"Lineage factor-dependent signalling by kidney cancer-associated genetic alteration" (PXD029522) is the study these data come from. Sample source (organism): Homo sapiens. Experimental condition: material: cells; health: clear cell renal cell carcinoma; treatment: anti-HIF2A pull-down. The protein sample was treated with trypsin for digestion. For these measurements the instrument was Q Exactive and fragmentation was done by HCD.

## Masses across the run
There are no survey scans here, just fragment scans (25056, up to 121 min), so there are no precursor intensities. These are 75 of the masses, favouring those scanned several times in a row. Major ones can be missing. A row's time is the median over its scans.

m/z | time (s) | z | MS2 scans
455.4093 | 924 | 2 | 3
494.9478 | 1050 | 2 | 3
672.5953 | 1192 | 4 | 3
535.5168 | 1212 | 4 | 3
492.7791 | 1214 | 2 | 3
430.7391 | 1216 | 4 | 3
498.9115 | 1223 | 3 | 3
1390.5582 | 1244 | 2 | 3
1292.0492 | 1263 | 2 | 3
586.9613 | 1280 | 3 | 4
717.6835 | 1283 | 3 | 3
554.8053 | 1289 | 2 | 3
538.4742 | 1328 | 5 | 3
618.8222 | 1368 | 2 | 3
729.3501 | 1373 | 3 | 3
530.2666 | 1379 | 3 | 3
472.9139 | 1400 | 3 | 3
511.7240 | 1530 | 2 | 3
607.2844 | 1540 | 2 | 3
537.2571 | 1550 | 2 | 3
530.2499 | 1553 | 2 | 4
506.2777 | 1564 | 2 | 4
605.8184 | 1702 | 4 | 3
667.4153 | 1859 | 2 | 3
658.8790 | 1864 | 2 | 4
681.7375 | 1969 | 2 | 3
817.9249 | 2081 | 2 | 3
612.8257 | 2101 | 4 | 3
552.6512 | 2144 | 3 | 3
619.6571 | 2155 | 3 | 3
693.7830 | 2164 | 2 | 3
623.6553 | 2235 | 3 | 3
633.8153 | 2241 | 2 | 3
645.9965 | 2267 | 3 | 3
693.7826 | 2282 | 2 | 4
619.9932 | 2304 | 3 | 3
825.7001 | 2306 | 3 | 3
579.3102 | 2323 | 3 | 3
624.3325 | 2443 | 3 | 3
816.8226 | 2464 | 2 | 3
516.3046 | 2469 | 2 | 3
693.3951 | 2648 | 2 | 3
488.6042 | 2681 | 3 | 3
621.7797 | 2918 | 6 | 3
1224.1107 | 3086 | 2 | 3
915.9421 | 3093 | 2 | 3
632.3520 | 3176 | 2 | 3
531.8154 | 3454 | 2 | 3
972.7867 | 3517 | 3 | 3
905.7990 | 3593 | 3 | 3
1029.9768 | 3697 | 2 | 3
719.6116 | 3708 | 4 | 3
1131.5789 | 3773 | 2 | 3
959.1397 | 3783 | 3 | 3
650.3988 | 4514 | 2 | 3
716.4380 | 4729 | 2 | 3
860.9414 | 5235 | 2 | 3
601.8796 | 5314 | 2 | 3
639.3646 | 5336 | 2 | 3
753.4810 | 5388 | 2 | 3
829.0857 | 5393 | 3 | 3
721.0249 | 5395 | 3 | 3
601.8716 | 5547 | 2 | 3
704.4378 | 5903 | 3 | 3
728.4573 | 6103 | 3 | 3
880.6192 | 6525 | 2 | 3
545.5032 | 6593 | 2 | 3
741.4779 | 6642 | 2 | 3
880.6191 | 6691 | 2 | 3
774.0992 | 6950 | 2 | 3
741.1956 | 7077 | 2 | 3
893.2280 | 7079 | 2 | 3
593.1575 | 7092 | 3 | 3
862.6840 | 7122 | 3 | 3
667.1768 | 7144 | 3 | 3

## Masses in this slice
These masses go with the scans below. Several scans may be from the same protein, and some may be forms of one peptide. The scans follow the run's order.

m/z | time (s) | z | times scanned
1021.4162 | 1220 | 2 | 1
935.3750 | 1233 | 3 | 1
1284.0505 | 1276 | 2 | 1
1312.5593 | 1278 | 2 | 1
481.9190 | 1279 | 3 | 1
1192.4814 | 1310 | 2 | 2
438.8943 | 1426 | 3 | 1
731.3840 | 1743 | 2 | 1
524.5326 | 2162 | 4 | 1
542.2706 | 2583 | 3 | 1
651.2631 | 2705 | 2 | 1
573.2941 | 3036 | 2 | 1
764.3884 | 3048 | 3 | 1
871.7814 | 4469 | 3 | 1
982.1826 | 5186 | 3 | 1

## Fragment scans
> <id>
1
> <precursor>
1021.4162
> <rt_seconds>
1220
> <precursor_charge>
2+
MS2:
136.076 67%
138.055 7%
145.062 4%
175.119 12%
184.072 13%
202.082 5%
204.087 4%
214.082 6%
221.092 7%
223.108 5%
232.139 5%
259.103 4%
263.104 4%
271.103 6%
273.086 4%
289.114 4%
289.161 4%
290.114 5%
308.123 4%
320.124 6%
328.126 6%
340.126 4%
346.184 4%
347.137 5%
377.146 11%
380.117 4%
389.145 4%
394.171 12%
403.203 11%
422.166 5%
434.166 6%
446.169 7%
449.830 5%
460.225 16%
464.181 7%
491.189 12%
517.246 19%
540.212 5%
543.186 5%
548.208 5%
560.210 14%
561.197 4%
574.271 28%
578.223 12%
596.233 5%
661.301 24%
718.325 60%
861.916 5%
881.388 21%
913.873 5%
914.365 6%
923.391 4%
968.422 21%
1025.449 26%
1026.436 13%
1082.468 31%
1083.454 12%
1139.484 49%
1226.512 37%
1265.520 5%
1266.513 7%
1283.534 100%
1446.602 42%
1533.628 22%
Peak assignments:
m/z 136.08: imm. Y
m/z 145.06: int(GS)
m/z 175.12: y1
m/z 184.07: int(GSG-18)
m/z 202.08: int(GSG)
m/z 221.09: b2
m/z 232.14: y2
m/z 259.10: int(GSGG)
m/z 289.11: int(SGGS)
m/z 289.16: y3
m/z 290.11: b3-18
m/z 308.12: b3
m/z 346.18: y4
m/z 347.14: b4-18
m/z 394.17: a5
m/z 403.20: y5
m/z 422.17: b5
m/z 460.23: y6
m/z 491.19: b6-18
m/z 517.25: y7
m/z 574.27: y8
m/z 578.22: b7-18
m/z 596.23: b7
m/z 661.30: y9
m/z 718.33: y10
m/z 881.39: y11
m/z 968.42: y12
m/z 1025.45: y13
m/z 1082.47: y14
m/z 1139.48: y15
m/z 1226.51: y16
m/z 1265.52: y17-18
m/z 1266.51: y17-17
m/z 1283.53: y17
m/z 1446.60: y18
m/z 1533.63: y19
Plausible peptides:
* YGSGGSSYGSGGGSYGSGGGGGGGR - almost certain
Protein: Keratin, type II cytoskeletal 1 (KRT1, P04264) (or a close relative), a common contaminant

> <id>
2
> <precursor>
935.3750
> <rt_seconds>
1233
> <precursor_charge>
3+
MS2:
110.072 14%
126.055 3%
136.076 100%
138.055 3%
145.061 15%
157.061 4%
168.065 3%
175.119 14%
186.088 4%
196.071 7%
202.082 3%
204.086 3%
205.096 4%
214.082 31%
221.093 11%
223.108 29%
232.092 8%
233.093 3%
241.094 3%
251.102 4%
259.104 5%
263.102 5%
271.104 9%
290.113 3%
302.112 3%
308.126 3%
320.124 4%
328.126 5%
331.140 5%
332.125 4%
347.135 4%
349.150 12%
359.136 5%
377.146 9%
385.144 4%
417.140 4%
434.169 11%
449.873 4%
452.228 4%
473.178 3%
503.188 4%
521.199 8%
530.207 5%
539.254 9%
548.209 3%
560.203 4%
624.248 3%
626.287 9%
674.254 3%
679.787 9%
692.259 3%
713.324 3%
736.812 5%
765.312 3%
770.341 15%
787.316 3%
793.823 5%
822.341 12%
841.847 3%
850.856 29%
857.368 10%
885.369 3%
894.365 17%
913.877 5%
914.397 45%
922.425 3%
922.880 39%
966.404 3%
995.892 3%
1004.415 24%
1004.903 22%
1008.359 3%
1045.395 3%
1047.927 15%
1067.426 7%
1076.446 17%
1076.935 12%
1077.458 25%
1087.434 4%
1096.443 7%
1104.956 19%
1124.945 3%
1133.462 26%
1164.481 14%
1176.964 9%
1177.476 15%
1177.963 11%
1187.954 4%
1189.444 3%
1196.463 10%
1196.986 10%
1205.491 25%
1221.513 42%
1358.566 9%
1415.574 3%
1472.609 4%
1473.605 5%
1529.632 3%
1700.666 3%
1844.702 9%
Peak assignments:
m/z 110.07: imm. H
m/z 136.08: imm. Y
m/z 145.06: b2
m/z 175.12: y1
m/z 202.08: int(GSG)
m/z 214.08: b3-18
m/z 221.09: int(YG)
m/z 223.11: int(SY-28)
m/z 232.09: b3
m/z 233.09: int(SY-18)
m/z 251.10: int(SY)
m/z 259.10: int(GSGG)
m/z 290.11: int(SYG-18)
m/z 308.13: int(SYG)
m/z 377.15: b4-18
m/z 434.17: b5-18
m/z 452.23: y4
m/z 521.20: b6-18
m/z 539.25: y5
m/z 626.29: y6
m/z 679.79: y14^2
m/z 692.26: b9-18
m/z 713.32: y7
m/z 736.81: y16^2
m/z 765.31: y17^2
m/z 770.34: y8
m/z 793.82: y18^2
m/z 822.34: y19^2
m/z 841.85: y20-18^2
m/z 850.86: y20^2
m/z 857.37: y9
m/z 885.37: y21-18^2
m/z 894.37: y21^2
m/z 913.88: y22-18^2
m/z 914.40: y10
m/z 922.88: y22^2
m/z 995.89: y23-17^2
m/z 1004.42: y23^2
m/z 1047.93: y24^2
m/z 1067.43: y25-18^2
m/z 1076.45: y25^2
m/z 1077.46: y11
m/z 1096.44: y26-17^2
m/z 1104.96: y26^2
m/z 1124.95: y27-17^2
m/z 1133.46: y27^2
m/z 1164.48: y12
m/z 1176.96: b29^2
m/z 1196.46: b30-18^2
m/z 1196.99: y29-17^2
m/z 1205.49: y29^2
m/z 1221.51: y13
m/z 1358.57: y14
m/z 1415.57: y15
m/z 1472.61: y16
m/z 1473.61: y16+i
m/z 1529.63: y17
Plausible peptides:
* GSSYGSGGGSYGSGGGGGGHGSYGSGSSSGGYR - almost certain
Protein: Keratin, type II cytoskeletal 1 (KRT1, P04264) (or a close relative), a common contaminant

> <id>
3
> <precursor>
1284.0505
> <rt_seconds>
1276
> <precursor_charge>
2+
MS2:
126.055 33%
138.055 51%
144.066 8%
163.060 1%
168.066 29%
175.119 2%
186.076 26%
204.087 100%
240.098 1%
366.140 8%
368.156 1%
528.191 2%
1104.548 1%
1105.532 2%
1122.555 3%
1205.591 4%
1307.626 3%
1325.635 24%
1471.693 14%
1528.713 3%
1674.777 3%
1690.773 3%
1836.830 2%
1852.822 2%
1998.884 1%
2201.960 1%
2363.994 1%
Peak assignments: no assignments
Plausible peptides: unknown

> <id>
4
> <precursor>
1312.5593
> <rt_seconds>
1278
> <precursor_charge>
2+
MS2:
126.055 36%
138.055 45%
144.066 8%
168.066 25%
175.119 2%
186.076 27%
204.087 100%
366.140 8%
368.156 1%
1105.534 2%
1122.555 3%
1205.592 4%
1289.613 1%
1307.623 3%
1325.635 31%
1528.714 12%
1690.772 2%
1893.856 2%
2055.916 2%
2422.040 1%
Peak assignments: no assignments
Plausible peptides: none found

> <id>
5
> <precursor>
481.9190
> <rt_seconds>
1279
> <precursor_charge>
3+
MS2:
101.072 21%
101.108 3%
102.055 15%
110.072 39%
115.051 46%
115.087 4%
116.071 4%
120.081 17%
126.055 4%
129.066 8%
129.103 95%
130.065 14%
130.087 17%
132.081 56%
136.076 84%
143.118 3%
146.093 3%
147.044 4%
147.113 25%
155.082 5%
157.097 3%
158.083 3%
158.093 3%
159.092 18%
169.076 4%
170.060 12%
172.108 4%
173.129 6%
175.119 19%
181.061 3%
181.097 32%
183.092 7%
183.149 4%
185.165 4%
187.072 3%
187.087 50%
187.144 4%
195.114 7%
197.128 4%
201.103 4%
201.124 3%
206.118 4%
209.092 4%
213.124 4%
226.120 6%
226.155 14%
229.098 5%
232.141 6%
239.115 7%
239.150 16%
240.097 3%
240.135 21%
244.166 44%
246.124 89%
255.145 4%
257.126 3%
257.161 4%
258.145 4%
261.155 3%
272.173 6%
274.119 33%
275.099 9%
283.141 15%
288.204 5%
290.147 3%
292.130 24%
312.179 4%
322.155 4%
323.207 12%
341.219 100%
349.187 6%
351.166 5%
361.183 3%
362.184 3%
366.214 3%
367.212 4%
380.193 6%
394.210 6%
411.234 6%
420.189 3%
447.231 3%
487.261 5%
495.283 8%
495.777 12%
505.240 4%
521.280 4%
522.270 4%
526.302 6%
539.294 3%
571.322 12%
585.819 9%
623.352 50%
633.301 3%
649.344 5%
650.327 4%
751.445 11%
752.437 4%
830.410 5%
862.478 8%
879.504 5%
Peak assignments:
m/z 101.07: imm. Q
m/z 101.11: imm. K
m/z 129.10: y1-18
m/z 130.09: y1-17
m/z 136.08: imm. Y
m/z 147.11: y1
m/z 159.09: imm. W
m/z 226.16: y2-18
m/z 244.17: y2
m/z 246.12: a2
m/z 274.12: b2
m/z 283.14: int(PGQ)
m/z 312.18: y6^2
m/z 323.21: y3-18
m/z 341.22: y3
m/z 380.19: int(PGQP)
m/z 411.23: int(QKPG)
m/z 420.19: int(YQQ)
m/z 495.78: y9-17^2
m/z 526.30: y5
m/z 585.82: y10^2
m/z 623.35: y6
m/z 751.45: y7
m/z 862.48: y8-17
m/z 879.50: y8
Plausible peptides:
* SWYQQKPGQPPK - almost certain

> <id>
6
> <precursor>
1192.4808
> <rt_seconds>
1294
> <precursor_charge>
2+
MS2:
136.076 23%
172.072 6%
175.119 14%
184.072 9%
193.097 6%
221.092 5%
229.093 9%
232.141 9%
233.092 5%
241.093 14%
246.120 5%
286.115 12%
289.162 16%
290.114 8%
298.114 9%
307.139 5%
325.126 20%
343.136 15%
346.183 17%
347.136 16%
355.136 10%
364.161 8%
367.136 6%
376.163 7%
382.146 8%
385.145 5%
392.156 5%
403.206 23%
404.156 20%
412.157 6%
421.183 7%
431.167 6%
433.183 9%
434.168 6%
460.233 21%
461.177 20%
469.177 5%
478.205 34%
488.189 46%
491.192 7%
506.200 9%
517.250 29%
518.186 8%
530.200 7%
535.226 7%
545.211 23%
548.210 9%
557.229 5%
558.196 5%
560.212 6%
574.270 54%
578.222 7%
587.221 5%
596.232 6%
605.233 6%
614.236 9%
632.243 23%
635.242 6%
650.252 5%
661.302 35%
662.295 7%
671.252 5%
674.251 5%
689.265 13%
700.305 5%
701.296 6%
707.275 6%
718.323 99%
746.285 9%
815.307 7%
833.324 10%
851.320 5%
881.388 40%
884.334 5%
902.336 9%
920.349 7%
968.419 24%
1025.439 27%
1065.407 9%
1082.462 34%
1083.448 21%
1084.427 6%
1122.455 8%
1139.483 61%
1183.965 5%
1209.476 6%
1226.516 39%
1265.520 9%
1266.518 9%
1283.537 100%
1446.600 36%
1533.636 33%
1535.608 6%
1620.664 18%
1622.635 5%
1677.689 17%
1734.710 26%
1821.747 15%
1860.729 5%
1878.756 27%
Compared with scan 1, the neutral mass is about 342.13 Da heavier. The peaks in common include scan 1's y12, y13, y14, y15, y16, y17, y18 and y19. Shifted by that mass: that scan's b3 to 650.25 (b9 here).
Peak assignments:
m/z 136.08: imm. Y
m/z 172.07: b3
m/z 175.12: y1
m/z 193.10: int(GY-28)
m/z 221.09: int(GY)
m/z 229.09: b4
m/z 232.14: y2
m/z 286.12: b5
m/z 289.16: y3
m/z 325.13: b6-18
m/z 343.14: b6
m/z 346.18: y4
m/z 403.21: y5
m/z 478.21: a7
m/z 488.19: b7-18
m/z 506.20: b7
m/z 517.25: y7
m/z 545.21: b8-18
m/z 574.27: y8
m/z 632.24: b9-18
m/z 650.25: b9
m/z 661.30: y9
m/z 689.27: b10-18
m/z 701.30: y10-17
m/z 707.28: b10
m/z 718.32: y10
m/z 746.29: b11-18
m/z 833.32: b12-18
m/z 881.39: y11
m/z 920.35: b13-18
m/z 968.42: y12
m/z 1025.44: y13
m/z 1082.46: y14
m/z 1122.46: y15-17
m/z 1139.48: y15
m/z 1183.97: precursor-17^2
m/z 1226.52: y16
m/z 1265.52: y17-18
m/z 1266.52: y17-17
m/z 1283.54: y17
m/z 1446.60: y18
m/z 1533.64: y19
m/z 1620.66: y20
m/z 1677.69: y21
m/z 1734.71: y22
m/z 1821.75: y23
m/z 1878.76: y24
Plausible peptides:
* GGGGGGYGSGGSSYGSGGGSYGSGGGGGGGR - almost certain
Protein: Keratin, type II cytoskeletal 1 (KRT1, P04264) (or a close relative), a common contaminant

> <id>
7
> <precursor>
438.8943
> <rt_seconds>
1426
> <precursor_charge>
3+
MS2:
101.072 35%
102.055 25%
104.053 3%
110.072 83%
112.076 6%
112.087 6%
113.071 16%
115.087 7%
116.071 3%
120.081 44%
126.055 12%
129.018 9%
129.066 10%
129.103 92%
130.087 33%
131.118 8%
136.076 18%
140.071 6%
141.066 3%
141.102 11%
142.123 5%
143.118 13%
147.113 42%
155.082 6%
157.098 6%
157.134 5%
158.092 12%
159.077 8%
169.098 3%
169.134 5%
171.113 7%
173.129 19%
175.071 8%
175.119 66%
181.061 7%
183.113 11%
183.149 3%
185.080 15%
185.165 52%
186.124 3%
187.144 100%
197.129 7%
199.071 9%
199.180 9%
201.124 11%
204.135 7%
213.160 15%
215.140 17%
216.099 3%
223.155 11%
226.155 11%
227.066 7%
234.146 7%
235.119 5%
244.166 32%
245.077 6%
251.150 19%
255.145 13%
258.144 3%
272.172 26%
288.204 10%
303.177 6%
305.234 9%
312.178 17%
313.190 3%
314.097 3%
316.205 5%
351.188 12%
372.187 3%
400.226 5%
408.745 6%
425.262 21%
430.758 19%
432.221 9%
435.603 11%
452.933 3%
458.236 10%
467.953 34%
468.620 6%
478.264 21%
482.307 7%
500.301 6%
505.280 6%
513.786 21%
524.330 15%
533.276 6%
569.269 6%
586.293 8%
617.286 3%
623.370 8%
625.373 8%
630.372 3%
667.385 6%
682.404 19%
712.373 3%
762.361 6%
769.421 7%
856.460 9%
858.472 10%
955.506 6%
Peak assignments:
m/z 102.06: imm. E
m/z 110.07: imm. H
m/z 112.09: imm. R-17
m/z 158.09: y1-17
m/z 175.12: y1
m/z 187.14: a2
m/z 197.13: b2-18
m/z 215.14: b2
m/z 258.14: int(GTV)
m/z 312.18: y2
m/z 313.19: y5^2
m/z 425.26: y3
m/z 524.33: y4
m/z 625.37: y5
m/z 682.40: y6
m/z 769.42: y7
m/z 856.46: y8
Plausible peptides:
* TLEDSSGTVLHR - almost certain
Protein: Angiomotin-like protein 2 (AMOTL2, Q9Y2J4)

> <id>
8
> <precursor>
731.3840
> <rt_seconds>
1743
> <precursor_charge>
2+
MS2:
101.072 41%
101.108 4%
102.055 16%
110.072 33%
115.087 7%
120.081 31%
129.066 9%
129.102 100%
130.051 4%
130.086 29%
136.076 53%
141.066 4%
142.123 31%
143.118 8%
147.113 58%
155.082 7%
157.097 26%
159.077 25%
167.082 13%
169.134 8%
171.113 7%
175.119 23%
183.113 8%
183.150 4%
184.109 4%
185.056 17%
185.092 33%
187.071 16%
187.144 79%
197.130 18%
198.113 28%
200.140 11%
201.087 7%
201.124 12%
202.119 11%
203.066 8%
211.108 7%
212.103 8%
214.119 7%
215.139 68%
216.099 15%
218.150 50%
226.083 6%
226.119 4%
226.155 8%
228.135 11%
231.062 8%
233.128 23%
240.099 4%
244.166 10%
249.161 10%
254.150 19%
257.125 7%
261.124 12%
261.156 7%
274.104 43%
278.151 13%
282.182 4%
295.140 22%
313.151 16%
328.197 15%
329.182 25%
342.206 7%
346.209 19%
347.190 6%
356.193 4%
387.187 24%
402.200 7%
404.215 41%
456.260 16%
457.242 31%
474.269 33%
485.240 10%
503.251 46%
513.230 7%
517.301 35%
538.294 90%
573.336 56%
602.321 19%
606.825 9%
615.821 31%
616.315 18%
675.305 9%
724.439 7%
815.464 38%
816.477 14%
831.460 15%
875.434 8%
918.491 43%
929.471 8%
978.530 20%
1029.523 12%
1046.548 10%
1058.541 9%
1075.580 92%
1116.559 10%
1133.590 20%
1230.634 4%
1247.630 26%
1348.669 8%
Peak assignments:
m/z 101.07: imm. Q
m/z 101.11: imm. K
m/z 129.10: y1-18
m/z 130.09: y1-17
m/z 136.08: imm. Y
m/z 141.07: int(TG-18)
m/z 147.11: y1
m/z 159.08: int(TG)
m/z 187.14: a2
m/z 197.13: b2-18
m/z 200.14: y2-18
m/z 201.12: y2-17
m/z 215.14: b2
m/z 218.15: y2
m/z 228.14: int(VQ)
m/z 233.13: int(PY-28)
m/z 244.17: a3
m/z 254.15: b3-18
m/z 257.13: int(QQ)
m/z 261.12: int(PY)
m/z 274.10: int(TGD)
m/z 328.20: y3-18
m/z 329.18: y3-17
m/z 346.21: y3
m/z 356.19: int(VQQ)
m/z 387.19: b4
m/z 456.26: y4-18
m/z 457.24: y4-17
m/z 474.27: y4
m/z 503.25: int(PYK[+114.0317])
m/z 538.29: y8^2
m/z 573.34: y5
m/z 602.32: int(PYK[+114.0317]V)
m/z 815.46: y6
m/z 978.53: y7
m/z 1075.58: y8
m/z 1116.56: b9
m/z 1247.63: y10
m/z 1348.67: y11
Plausible peptides:
* ITGDPYK[+114.0317]VQQAK - highly likely
Protein: Far upstream element-binding protein 1 (FUBP1, Q96AE4)

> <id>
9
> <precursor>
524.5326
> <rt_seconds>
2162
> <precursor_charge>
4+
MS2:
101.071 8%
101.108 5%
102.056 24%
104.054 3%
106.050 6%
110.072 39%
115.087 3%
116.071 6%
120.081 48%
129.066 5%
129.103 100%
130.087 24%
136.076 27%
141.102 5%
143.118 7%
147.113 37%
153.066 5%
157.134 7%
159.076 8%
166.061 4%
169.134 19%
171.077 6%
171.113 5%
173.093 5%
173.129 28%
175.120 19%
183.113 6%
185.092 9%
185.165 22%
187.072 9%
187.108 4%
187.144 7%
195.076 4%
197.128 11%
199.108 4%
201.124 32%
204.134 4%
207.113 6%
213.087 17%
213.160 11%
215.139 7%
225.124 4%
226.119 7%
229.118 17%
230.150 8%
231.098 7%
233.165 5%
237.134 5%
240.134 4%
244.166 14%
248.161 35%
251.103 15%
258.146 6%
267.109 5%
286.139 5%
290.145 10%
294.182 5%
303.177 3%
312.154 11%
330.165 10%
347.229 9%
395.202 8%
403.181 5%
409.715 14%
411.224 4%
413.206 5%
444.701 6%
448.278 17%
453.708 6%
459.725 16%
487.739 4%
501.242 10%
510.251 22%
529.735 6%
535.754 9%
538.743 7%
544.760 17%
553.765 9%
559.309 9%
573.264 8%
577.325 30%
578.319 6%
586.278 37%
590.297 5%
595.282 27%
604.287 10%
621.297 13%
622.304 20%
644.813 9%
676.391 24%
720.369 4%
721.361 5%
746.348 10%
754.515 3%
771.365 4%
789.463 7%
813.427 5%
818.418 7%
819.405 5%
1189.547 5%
Peak assignments:
m/z 101.11: imm. K
m/z 102.06: imm. E
m/z 110.07: imm. H
m/z 116.07: y2-17^2
m/z 129.10: y1-18
m/z 130.09: y1-17
m/z 147.11: y1
m/z 173.13: a2
m/z 183.11: b2-18
m/z 201.12: b2
m/z 230.15: a3
m/z 240.13: b3-18
m/z 248.16: y2
m/z 258.15: b3
m/z 312.15: int(VET-18)
m/z 330.17: int(VET)
m/z 347.23: y3
m/z 395.20: b8^2
m/z 448.28: y4
m/z 459.73: b9^2
m/z 501.24: b10-18^2
m/z 510.25: b10^2
m/z 544.76: b11-18^2
m/z 553.77: b11^2
m/z 559.31: y5-18
m/z 577.33: y5
m/z 595.28: b12-18^2
m/z 604.29: b12^2
m/z 644.81: b13-18^2
m/z 676.39: y6
m/z 789.46: y7
m/z 1189.55: b12-18
Plausible peptides:
* LSGGHSLHETSTVLVETVTK - almost certain
Protein: Filamin-C (FLNC, Q14315)

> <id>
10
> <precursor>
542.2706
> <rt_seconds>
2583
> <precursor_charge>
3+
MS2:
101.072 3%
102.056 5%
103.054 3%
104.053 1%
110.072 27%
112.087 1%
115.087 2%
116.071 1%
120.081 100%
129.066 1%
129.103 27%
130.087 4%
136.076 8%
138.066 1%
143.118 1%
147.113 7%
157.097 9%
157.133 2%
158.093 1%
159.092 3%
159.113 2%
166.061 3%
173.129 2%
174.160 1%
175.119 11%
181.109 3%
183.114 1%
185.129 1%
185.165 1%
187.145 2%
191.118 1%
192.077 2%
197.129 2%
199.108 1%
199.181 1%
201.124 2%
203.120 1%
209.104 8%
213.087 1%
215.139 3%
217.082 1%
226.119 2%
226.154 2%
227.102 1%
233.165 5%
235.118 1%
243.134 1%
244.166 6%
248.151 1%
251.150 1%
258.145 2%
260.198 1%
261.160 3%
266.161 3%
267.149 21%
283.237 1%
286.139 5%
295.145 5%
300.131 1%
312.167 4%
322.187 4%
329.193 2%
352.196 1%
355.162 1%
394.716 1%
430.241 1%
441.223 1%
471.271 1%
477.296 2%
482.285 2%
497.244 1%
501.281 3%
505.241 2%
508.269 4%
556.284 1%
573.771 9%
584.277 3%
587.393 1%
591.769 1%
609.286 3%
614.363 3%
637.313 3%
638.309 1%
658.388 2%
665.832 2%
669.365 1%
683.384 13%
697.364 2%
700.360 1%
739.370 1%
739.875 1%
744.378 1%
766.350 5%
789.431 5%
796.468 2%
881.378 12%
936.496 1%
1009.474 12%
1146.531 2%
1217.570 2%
Peak assignments:
m/z 102.06: imm. E
m/z 110.07: imm. H
m/z 112.09: imm. R-17
m/z 120.08: imm. F
m/z 157.13: int(LA-28)
m/z 158.09: y1-17
m/z 159.09: imm. W
m/z 175.12: y1
m/z 181.11: int(AH-28)
m/z 185.13: int(LA)
m/z 209.10: int(AH)
m/z 233.17: int(FL-28)
m/z 261.16: int(FL)
m/z 266.16: int(HK)
m/z 267.15: a2
m/z 295.15: b2
m/z 322.19: y2
m/z 505.24: y7^2
m/z 508.27: y3
m/z 573.77: y8^2
m/z 609.29: y9^2
m/z 637.31: y4
m/z 665.83: y10^2
m/z 739.37: y11^2
m/z 739.88: y11^2+i
m/z 766.35: y5
m/z 881.38: y6
m/z 1009.47: y7
m/z 1146.53: y8
m/z 1217.57: y9
Plausible peptides:
* FFLAHKDEEWFR - almost certain
Protein: Serrate RNA effector molecule homolog (SRRT, Q9BXP5)

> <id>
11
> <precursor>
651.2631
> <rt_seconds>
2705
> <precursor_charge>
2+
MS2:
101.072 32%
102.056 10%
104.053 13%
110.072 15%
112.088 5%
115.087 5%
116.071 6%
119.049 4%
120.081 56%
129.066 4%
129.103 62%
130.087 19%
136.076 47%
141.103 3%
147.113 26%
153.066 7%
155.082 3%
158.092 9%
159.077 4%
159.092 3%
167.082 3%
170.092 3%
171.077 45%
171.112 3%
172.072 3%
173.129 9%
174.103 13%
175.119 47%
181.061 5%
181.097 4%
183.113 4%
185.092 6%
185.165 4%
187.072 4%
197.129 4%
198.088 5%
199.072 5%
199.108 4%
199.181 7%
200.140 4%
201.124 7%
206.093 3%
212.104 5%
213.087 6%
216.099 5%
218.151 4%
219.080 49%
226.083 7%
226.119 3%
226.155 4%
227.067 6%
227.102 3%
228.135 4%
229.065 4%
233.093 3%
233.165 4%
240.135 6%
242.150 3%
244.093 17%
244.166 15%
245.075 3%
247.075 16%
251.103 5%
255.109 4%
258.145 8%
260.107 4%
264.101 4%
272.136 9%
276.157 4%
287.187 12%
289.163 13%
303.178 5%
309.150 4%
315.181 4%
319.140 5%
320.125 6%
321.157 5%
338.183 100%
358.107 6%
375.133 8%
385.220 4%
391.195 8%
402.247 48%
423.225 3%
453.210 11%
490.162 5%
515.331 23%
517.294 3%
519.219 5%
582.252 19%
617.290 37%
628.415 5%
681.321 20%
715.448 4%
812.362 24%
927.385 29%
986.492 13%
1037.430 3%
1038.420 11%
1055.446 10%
Peak assignments:
m/z 101.07: imm. Q
m/z 102.06: imm. E
m/z 104.05: imm. M
m/z 112.09: imm. R-17
m/z 136.08: imm. Y
m/z 158.09: y1-17
m/z 175.12: y1
m/z 219.08: a2
m/z 229.07: b2-18
m/z 247.08: b2
m/z 321.16: y2-17
m/z 338.18: y2
m/z 358.11: b3-17
m/z 375.13: b3
m/z 453.21: y3
m/z 490.16: b4
m/z 519.22: y8-18^2
m/z 582.25: y4
m/z 681.32: y5
m/z 812.36: y6
m/z 927.39: y7
m/z 1037.43: y8-18
m/z 1038.42: y8-17
m/z 1055.45: y8
Plausible peptides:
* N[+0.9840]MQDMVEDYR - almost certain
Protein: Keratin, type II cytoskeletal 1 (KRT1, P04264) (or a close relative), a common contaminant

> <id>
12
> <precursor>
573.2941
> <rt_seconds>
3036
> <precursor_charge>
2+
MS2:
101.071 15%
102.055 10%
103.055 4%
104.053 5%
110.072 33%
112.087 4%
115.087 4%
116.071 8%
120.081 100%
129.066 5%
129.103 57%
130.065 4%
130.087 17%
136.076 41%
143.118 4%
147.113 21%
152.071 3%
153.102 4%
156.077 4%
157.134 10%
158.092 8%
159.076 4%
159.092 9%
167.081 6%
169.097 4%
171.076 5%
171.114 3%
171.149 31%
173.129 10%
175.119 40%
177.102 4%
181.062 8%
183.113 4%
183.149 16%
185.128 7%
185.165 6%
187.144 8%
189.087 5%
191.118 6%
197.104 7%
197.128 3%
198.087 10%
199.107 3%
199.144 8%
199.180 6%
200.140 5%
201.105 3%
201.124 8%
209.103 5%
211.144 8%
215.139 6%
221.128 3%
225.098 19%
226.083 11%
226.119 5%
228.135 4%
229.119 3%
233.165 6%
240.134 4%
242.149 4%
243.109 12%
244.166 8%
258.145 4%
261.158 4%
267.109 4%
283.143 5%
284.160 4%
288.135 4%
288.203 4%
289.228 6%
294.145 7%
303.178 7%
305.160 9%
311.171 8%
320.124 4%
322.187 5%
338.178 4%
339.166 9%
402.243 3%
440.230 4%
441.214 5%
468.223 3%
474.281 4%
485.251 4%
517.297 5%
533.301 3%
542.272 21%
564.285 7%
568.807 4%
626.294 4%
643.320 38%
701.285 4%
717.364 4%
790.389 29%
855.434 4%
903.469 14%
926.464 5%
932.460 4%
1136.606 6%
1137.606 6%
Peak assignments:
m/z 101.07: a1
m/z 112.09: imm. R-17
m/z 120.08: imm. F
m/z 136.08: imm. Y
m/z 158.09: y1-17
m/z 159.08: int(TG)
m/z 175.12: y1
m/z 200.14: int(NL-28)
m/z 225.10: b2-18
m/z 226.08: b2-17
m/z 228.14: int(NL)
m/z 233.17: int(LF-28)
m/z 243.11: b2
m/z 261.16: int(LF)
m/z 305.16: y2-17
m/z 322.19: y2
m/z 339.17: b3-17
m/z 468.22: y3-17
m/z 485.25: y3
m/z 542.27: y4
m/z 564.29: precursor-18^2
m/z 626.29: y5-17
m/z 643.32: y5
m/z 790.39: y6
m/z 903.47: y7
Plausible peptides:
* QNLFTGYFR - almost certain
Protein: Transcription factor Gibbin (AHDC1, Q5TGY3)

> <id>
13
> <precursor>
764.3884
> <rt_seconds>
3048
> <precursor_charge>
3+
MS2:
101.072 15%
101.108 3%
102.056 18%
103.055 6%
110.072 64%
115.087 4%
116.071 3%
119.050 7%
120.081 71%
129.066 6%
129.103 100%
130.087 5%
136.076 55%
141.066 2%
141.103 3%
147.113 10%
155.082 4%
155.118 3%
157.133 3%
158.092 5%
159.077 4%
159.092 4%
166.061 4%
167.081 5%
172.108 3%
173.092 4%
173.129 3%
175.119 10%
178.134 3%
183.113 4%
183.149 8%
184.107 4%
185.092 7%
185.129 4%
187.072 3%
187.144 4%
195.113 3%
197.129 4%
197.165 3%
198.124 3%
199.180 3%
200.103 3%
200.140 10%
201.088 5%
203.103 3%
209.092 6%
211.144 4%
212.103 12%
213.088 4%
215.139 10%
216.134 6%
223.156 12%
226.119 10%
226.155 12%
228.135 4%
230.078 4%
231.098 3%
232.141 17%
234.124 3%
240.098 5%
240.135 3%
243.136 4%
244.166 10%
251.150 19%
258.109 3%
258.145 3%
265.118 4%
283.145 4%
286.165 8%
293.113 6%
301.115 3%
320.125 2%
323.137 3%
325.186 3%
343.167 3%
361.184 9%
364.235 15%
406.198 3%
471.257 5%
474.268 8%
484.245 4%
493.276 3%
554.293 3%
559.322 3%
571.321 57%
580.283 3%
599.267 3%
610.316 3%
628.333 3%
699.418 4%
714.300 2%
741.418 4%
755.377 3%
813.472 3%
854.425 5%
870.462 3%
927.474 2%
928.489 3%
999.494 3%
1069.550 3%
Peak assignments: no assignments
Plausible peptides: unidentified

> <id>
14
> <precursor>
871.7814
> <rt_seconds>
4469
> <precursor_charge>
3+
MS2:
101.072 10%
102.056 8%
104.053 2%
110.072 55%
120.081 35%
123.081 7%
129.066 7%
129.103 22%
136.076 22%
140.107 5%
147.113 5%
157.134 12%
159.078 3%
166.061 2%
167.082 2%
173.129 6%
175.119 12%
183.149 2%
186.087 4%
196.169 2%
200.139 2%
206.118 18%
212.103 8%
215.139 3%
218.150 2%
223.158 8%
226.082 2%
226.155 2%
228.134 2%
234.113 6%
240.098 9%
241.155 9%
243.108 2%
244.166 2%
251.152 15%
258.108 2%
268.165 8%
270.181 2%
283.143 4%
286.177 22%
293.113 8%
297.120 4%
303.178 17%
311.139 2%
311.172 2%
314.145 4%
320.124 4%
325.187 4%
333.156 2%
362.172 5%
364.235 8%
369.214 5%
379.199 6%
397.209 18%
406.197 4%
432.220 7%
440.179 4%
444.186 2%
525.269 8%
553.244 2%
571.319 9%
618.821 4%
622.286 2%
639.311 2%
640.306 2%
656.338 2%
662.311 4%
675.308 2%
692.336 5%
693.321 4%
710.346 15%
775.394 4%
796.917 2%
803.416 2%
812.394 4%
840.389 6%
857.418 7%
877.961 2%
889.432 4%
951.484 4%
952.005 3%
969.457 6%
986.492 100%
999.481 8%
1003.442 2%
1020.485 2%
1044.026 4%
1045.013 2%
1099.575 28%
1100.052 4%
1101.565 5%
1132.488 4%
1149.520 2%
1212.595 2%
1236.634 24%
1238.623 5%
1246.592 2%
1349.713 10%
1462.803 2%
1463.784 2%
Peak assignments:
m/z 101.07: a1
m/z 104.05: imm. M
m/z 110.07: imm. H
m/z 120.08: imm. F
m/z 129.10: y1-18
m/z 147.11: y1
m/z 226.16: y2-18
m/z 228.13: int(AVG)
m/z 240.10: b2-17
m/z 244.17: y2
m/z 379.20: int(SPPP)
m/z 618.82: b12^2
m/z 639.31: y6-17
m/z 656.34: y6
m/z 1020.49: y20-17^2
m/z 1044.03: b20^2
m/z 1099.58: b11
m/z 1100.05: y22^2
m/z 1236.63: b12
Plausible peptides:
* QQRAAVGVSMAHFSVSDALMSPPPK via the M+2 peak - about even
Protein: Death-inducer obliterator 1 (DIDO1, Q9BTC0), if the peptide is right

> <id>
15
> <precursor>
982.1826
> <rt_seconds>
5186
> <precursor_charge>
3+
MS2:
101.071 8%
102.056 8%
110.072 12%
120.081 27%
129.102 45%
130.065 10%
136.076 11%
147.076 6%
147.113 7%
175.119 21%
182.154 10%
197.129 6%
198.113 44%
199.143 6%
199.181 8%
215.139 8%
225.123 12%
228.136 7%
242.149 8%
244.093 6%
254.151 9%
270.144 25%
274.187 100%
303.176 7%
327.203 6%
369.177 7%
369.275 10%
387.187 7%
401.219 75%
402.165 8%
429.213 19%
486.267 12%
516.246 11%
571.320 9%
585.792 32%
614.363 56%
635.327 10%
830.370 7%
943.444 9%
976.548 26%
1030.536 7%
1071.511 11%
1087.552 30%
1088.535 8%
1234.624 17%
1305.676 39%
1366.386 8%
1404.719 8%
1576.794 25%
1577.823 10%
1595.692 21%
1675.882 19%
Peak assignments:
m/z 101.07: imm. Q
m/z 102.06: imm. E
m/z 120.08: imm. F
m/z 175.12: y1
m/z 199.14: int(VV)
m/z 215.14: a1
m/z 228.14: int(QV)
m/z 242.15: int(IQ)
m/z 244.09: int(NE)
m/z 274.19: y2
m/z 327.20: int(QVV)
m/z 401.22: a2
m/z 402.17: int(SANE)
m/z 429.21: b2
m/z 486.27: y4
m/z 516.25: b3
m/z 585.79: b9^2
m/z 614.36: y5
m/z 635.33: b10^2
m/z 830.37: b6
m/z 943.44: b7
m/z 1030.54: y9
m/z 1071.51: b8
m/z 1087.55: y10
m/z 1234.62: y11
m/z 1305.68: y12
m/z 1404.72: y13
m/z 1675.88: y16
Plausible peptides:
* K[+114.0317]WSANEIQVVVATVAFGMGIDKPDVR - more likely than not
Protein: ATP-dependent DNA helicase Q1 (RECQL, P46063), if the peptide is right

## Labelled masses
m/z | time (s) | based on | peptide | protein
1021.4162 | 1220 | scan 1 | YGSGGSSYGSGGGSYGSGGGGGGGR | KRT1 (or a close relative), a contaminant
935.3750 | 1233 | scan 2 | GSSYGSGGGSYGSGGGGGGHGSYGSGSSSGGYR | KRT1 (or a close relative), a contaminant
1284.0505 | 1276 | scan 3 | unassigned | -
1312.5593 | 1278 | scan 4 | unassigned | -
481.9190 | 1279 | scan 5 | SWYQQKPGQPPK | -
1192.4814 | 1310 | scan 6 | GGGGGGYGSGGSSYGSGGGSYGSGGGGGGGR | KRT1 (or a close relative), a contaminant
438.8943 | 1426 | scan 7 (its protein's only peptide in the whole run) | TLEDSSGTVLHR | AMOTL2 (rests on one peptide)
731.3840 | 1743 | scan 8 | ITGDPYK[+114.0317]VQQAK | FUBP1
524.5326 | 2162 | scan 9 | LSGGHSLHETSTVLVETVTK | FLNC
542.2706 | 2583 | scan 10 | FFLAHKDEEWFR | SRRT
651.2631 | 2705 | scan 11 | N[+0.9840]MQDMVEDYR | KRT1 (or a close relative), a contaminant
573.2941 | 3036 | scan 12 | QNLFTGYFR | AHDC1
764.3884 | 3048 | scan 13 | unassigned | -
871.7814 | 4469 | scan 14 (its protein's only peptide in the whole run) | QQRAAVGVSMAHFSVSDALMSPPPK via the M+2 peak (only a guess) | DIDO1, if the peptide is right (rests on one peptide)
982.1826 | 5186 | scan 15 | K[+114.0317]WSANEIQVVVATVAFGMGIDKPDVR (uncertain) | RECQL, if the peptide is right

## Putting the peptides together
- Scans 1, 2, 6 and 11: 4 peptides of Keratin, type II cytoskeletal 1 (KRT1, P04264), a common contaminant. These scans cover residues 258-267, 519-549 and 556-588 of its 644 residues.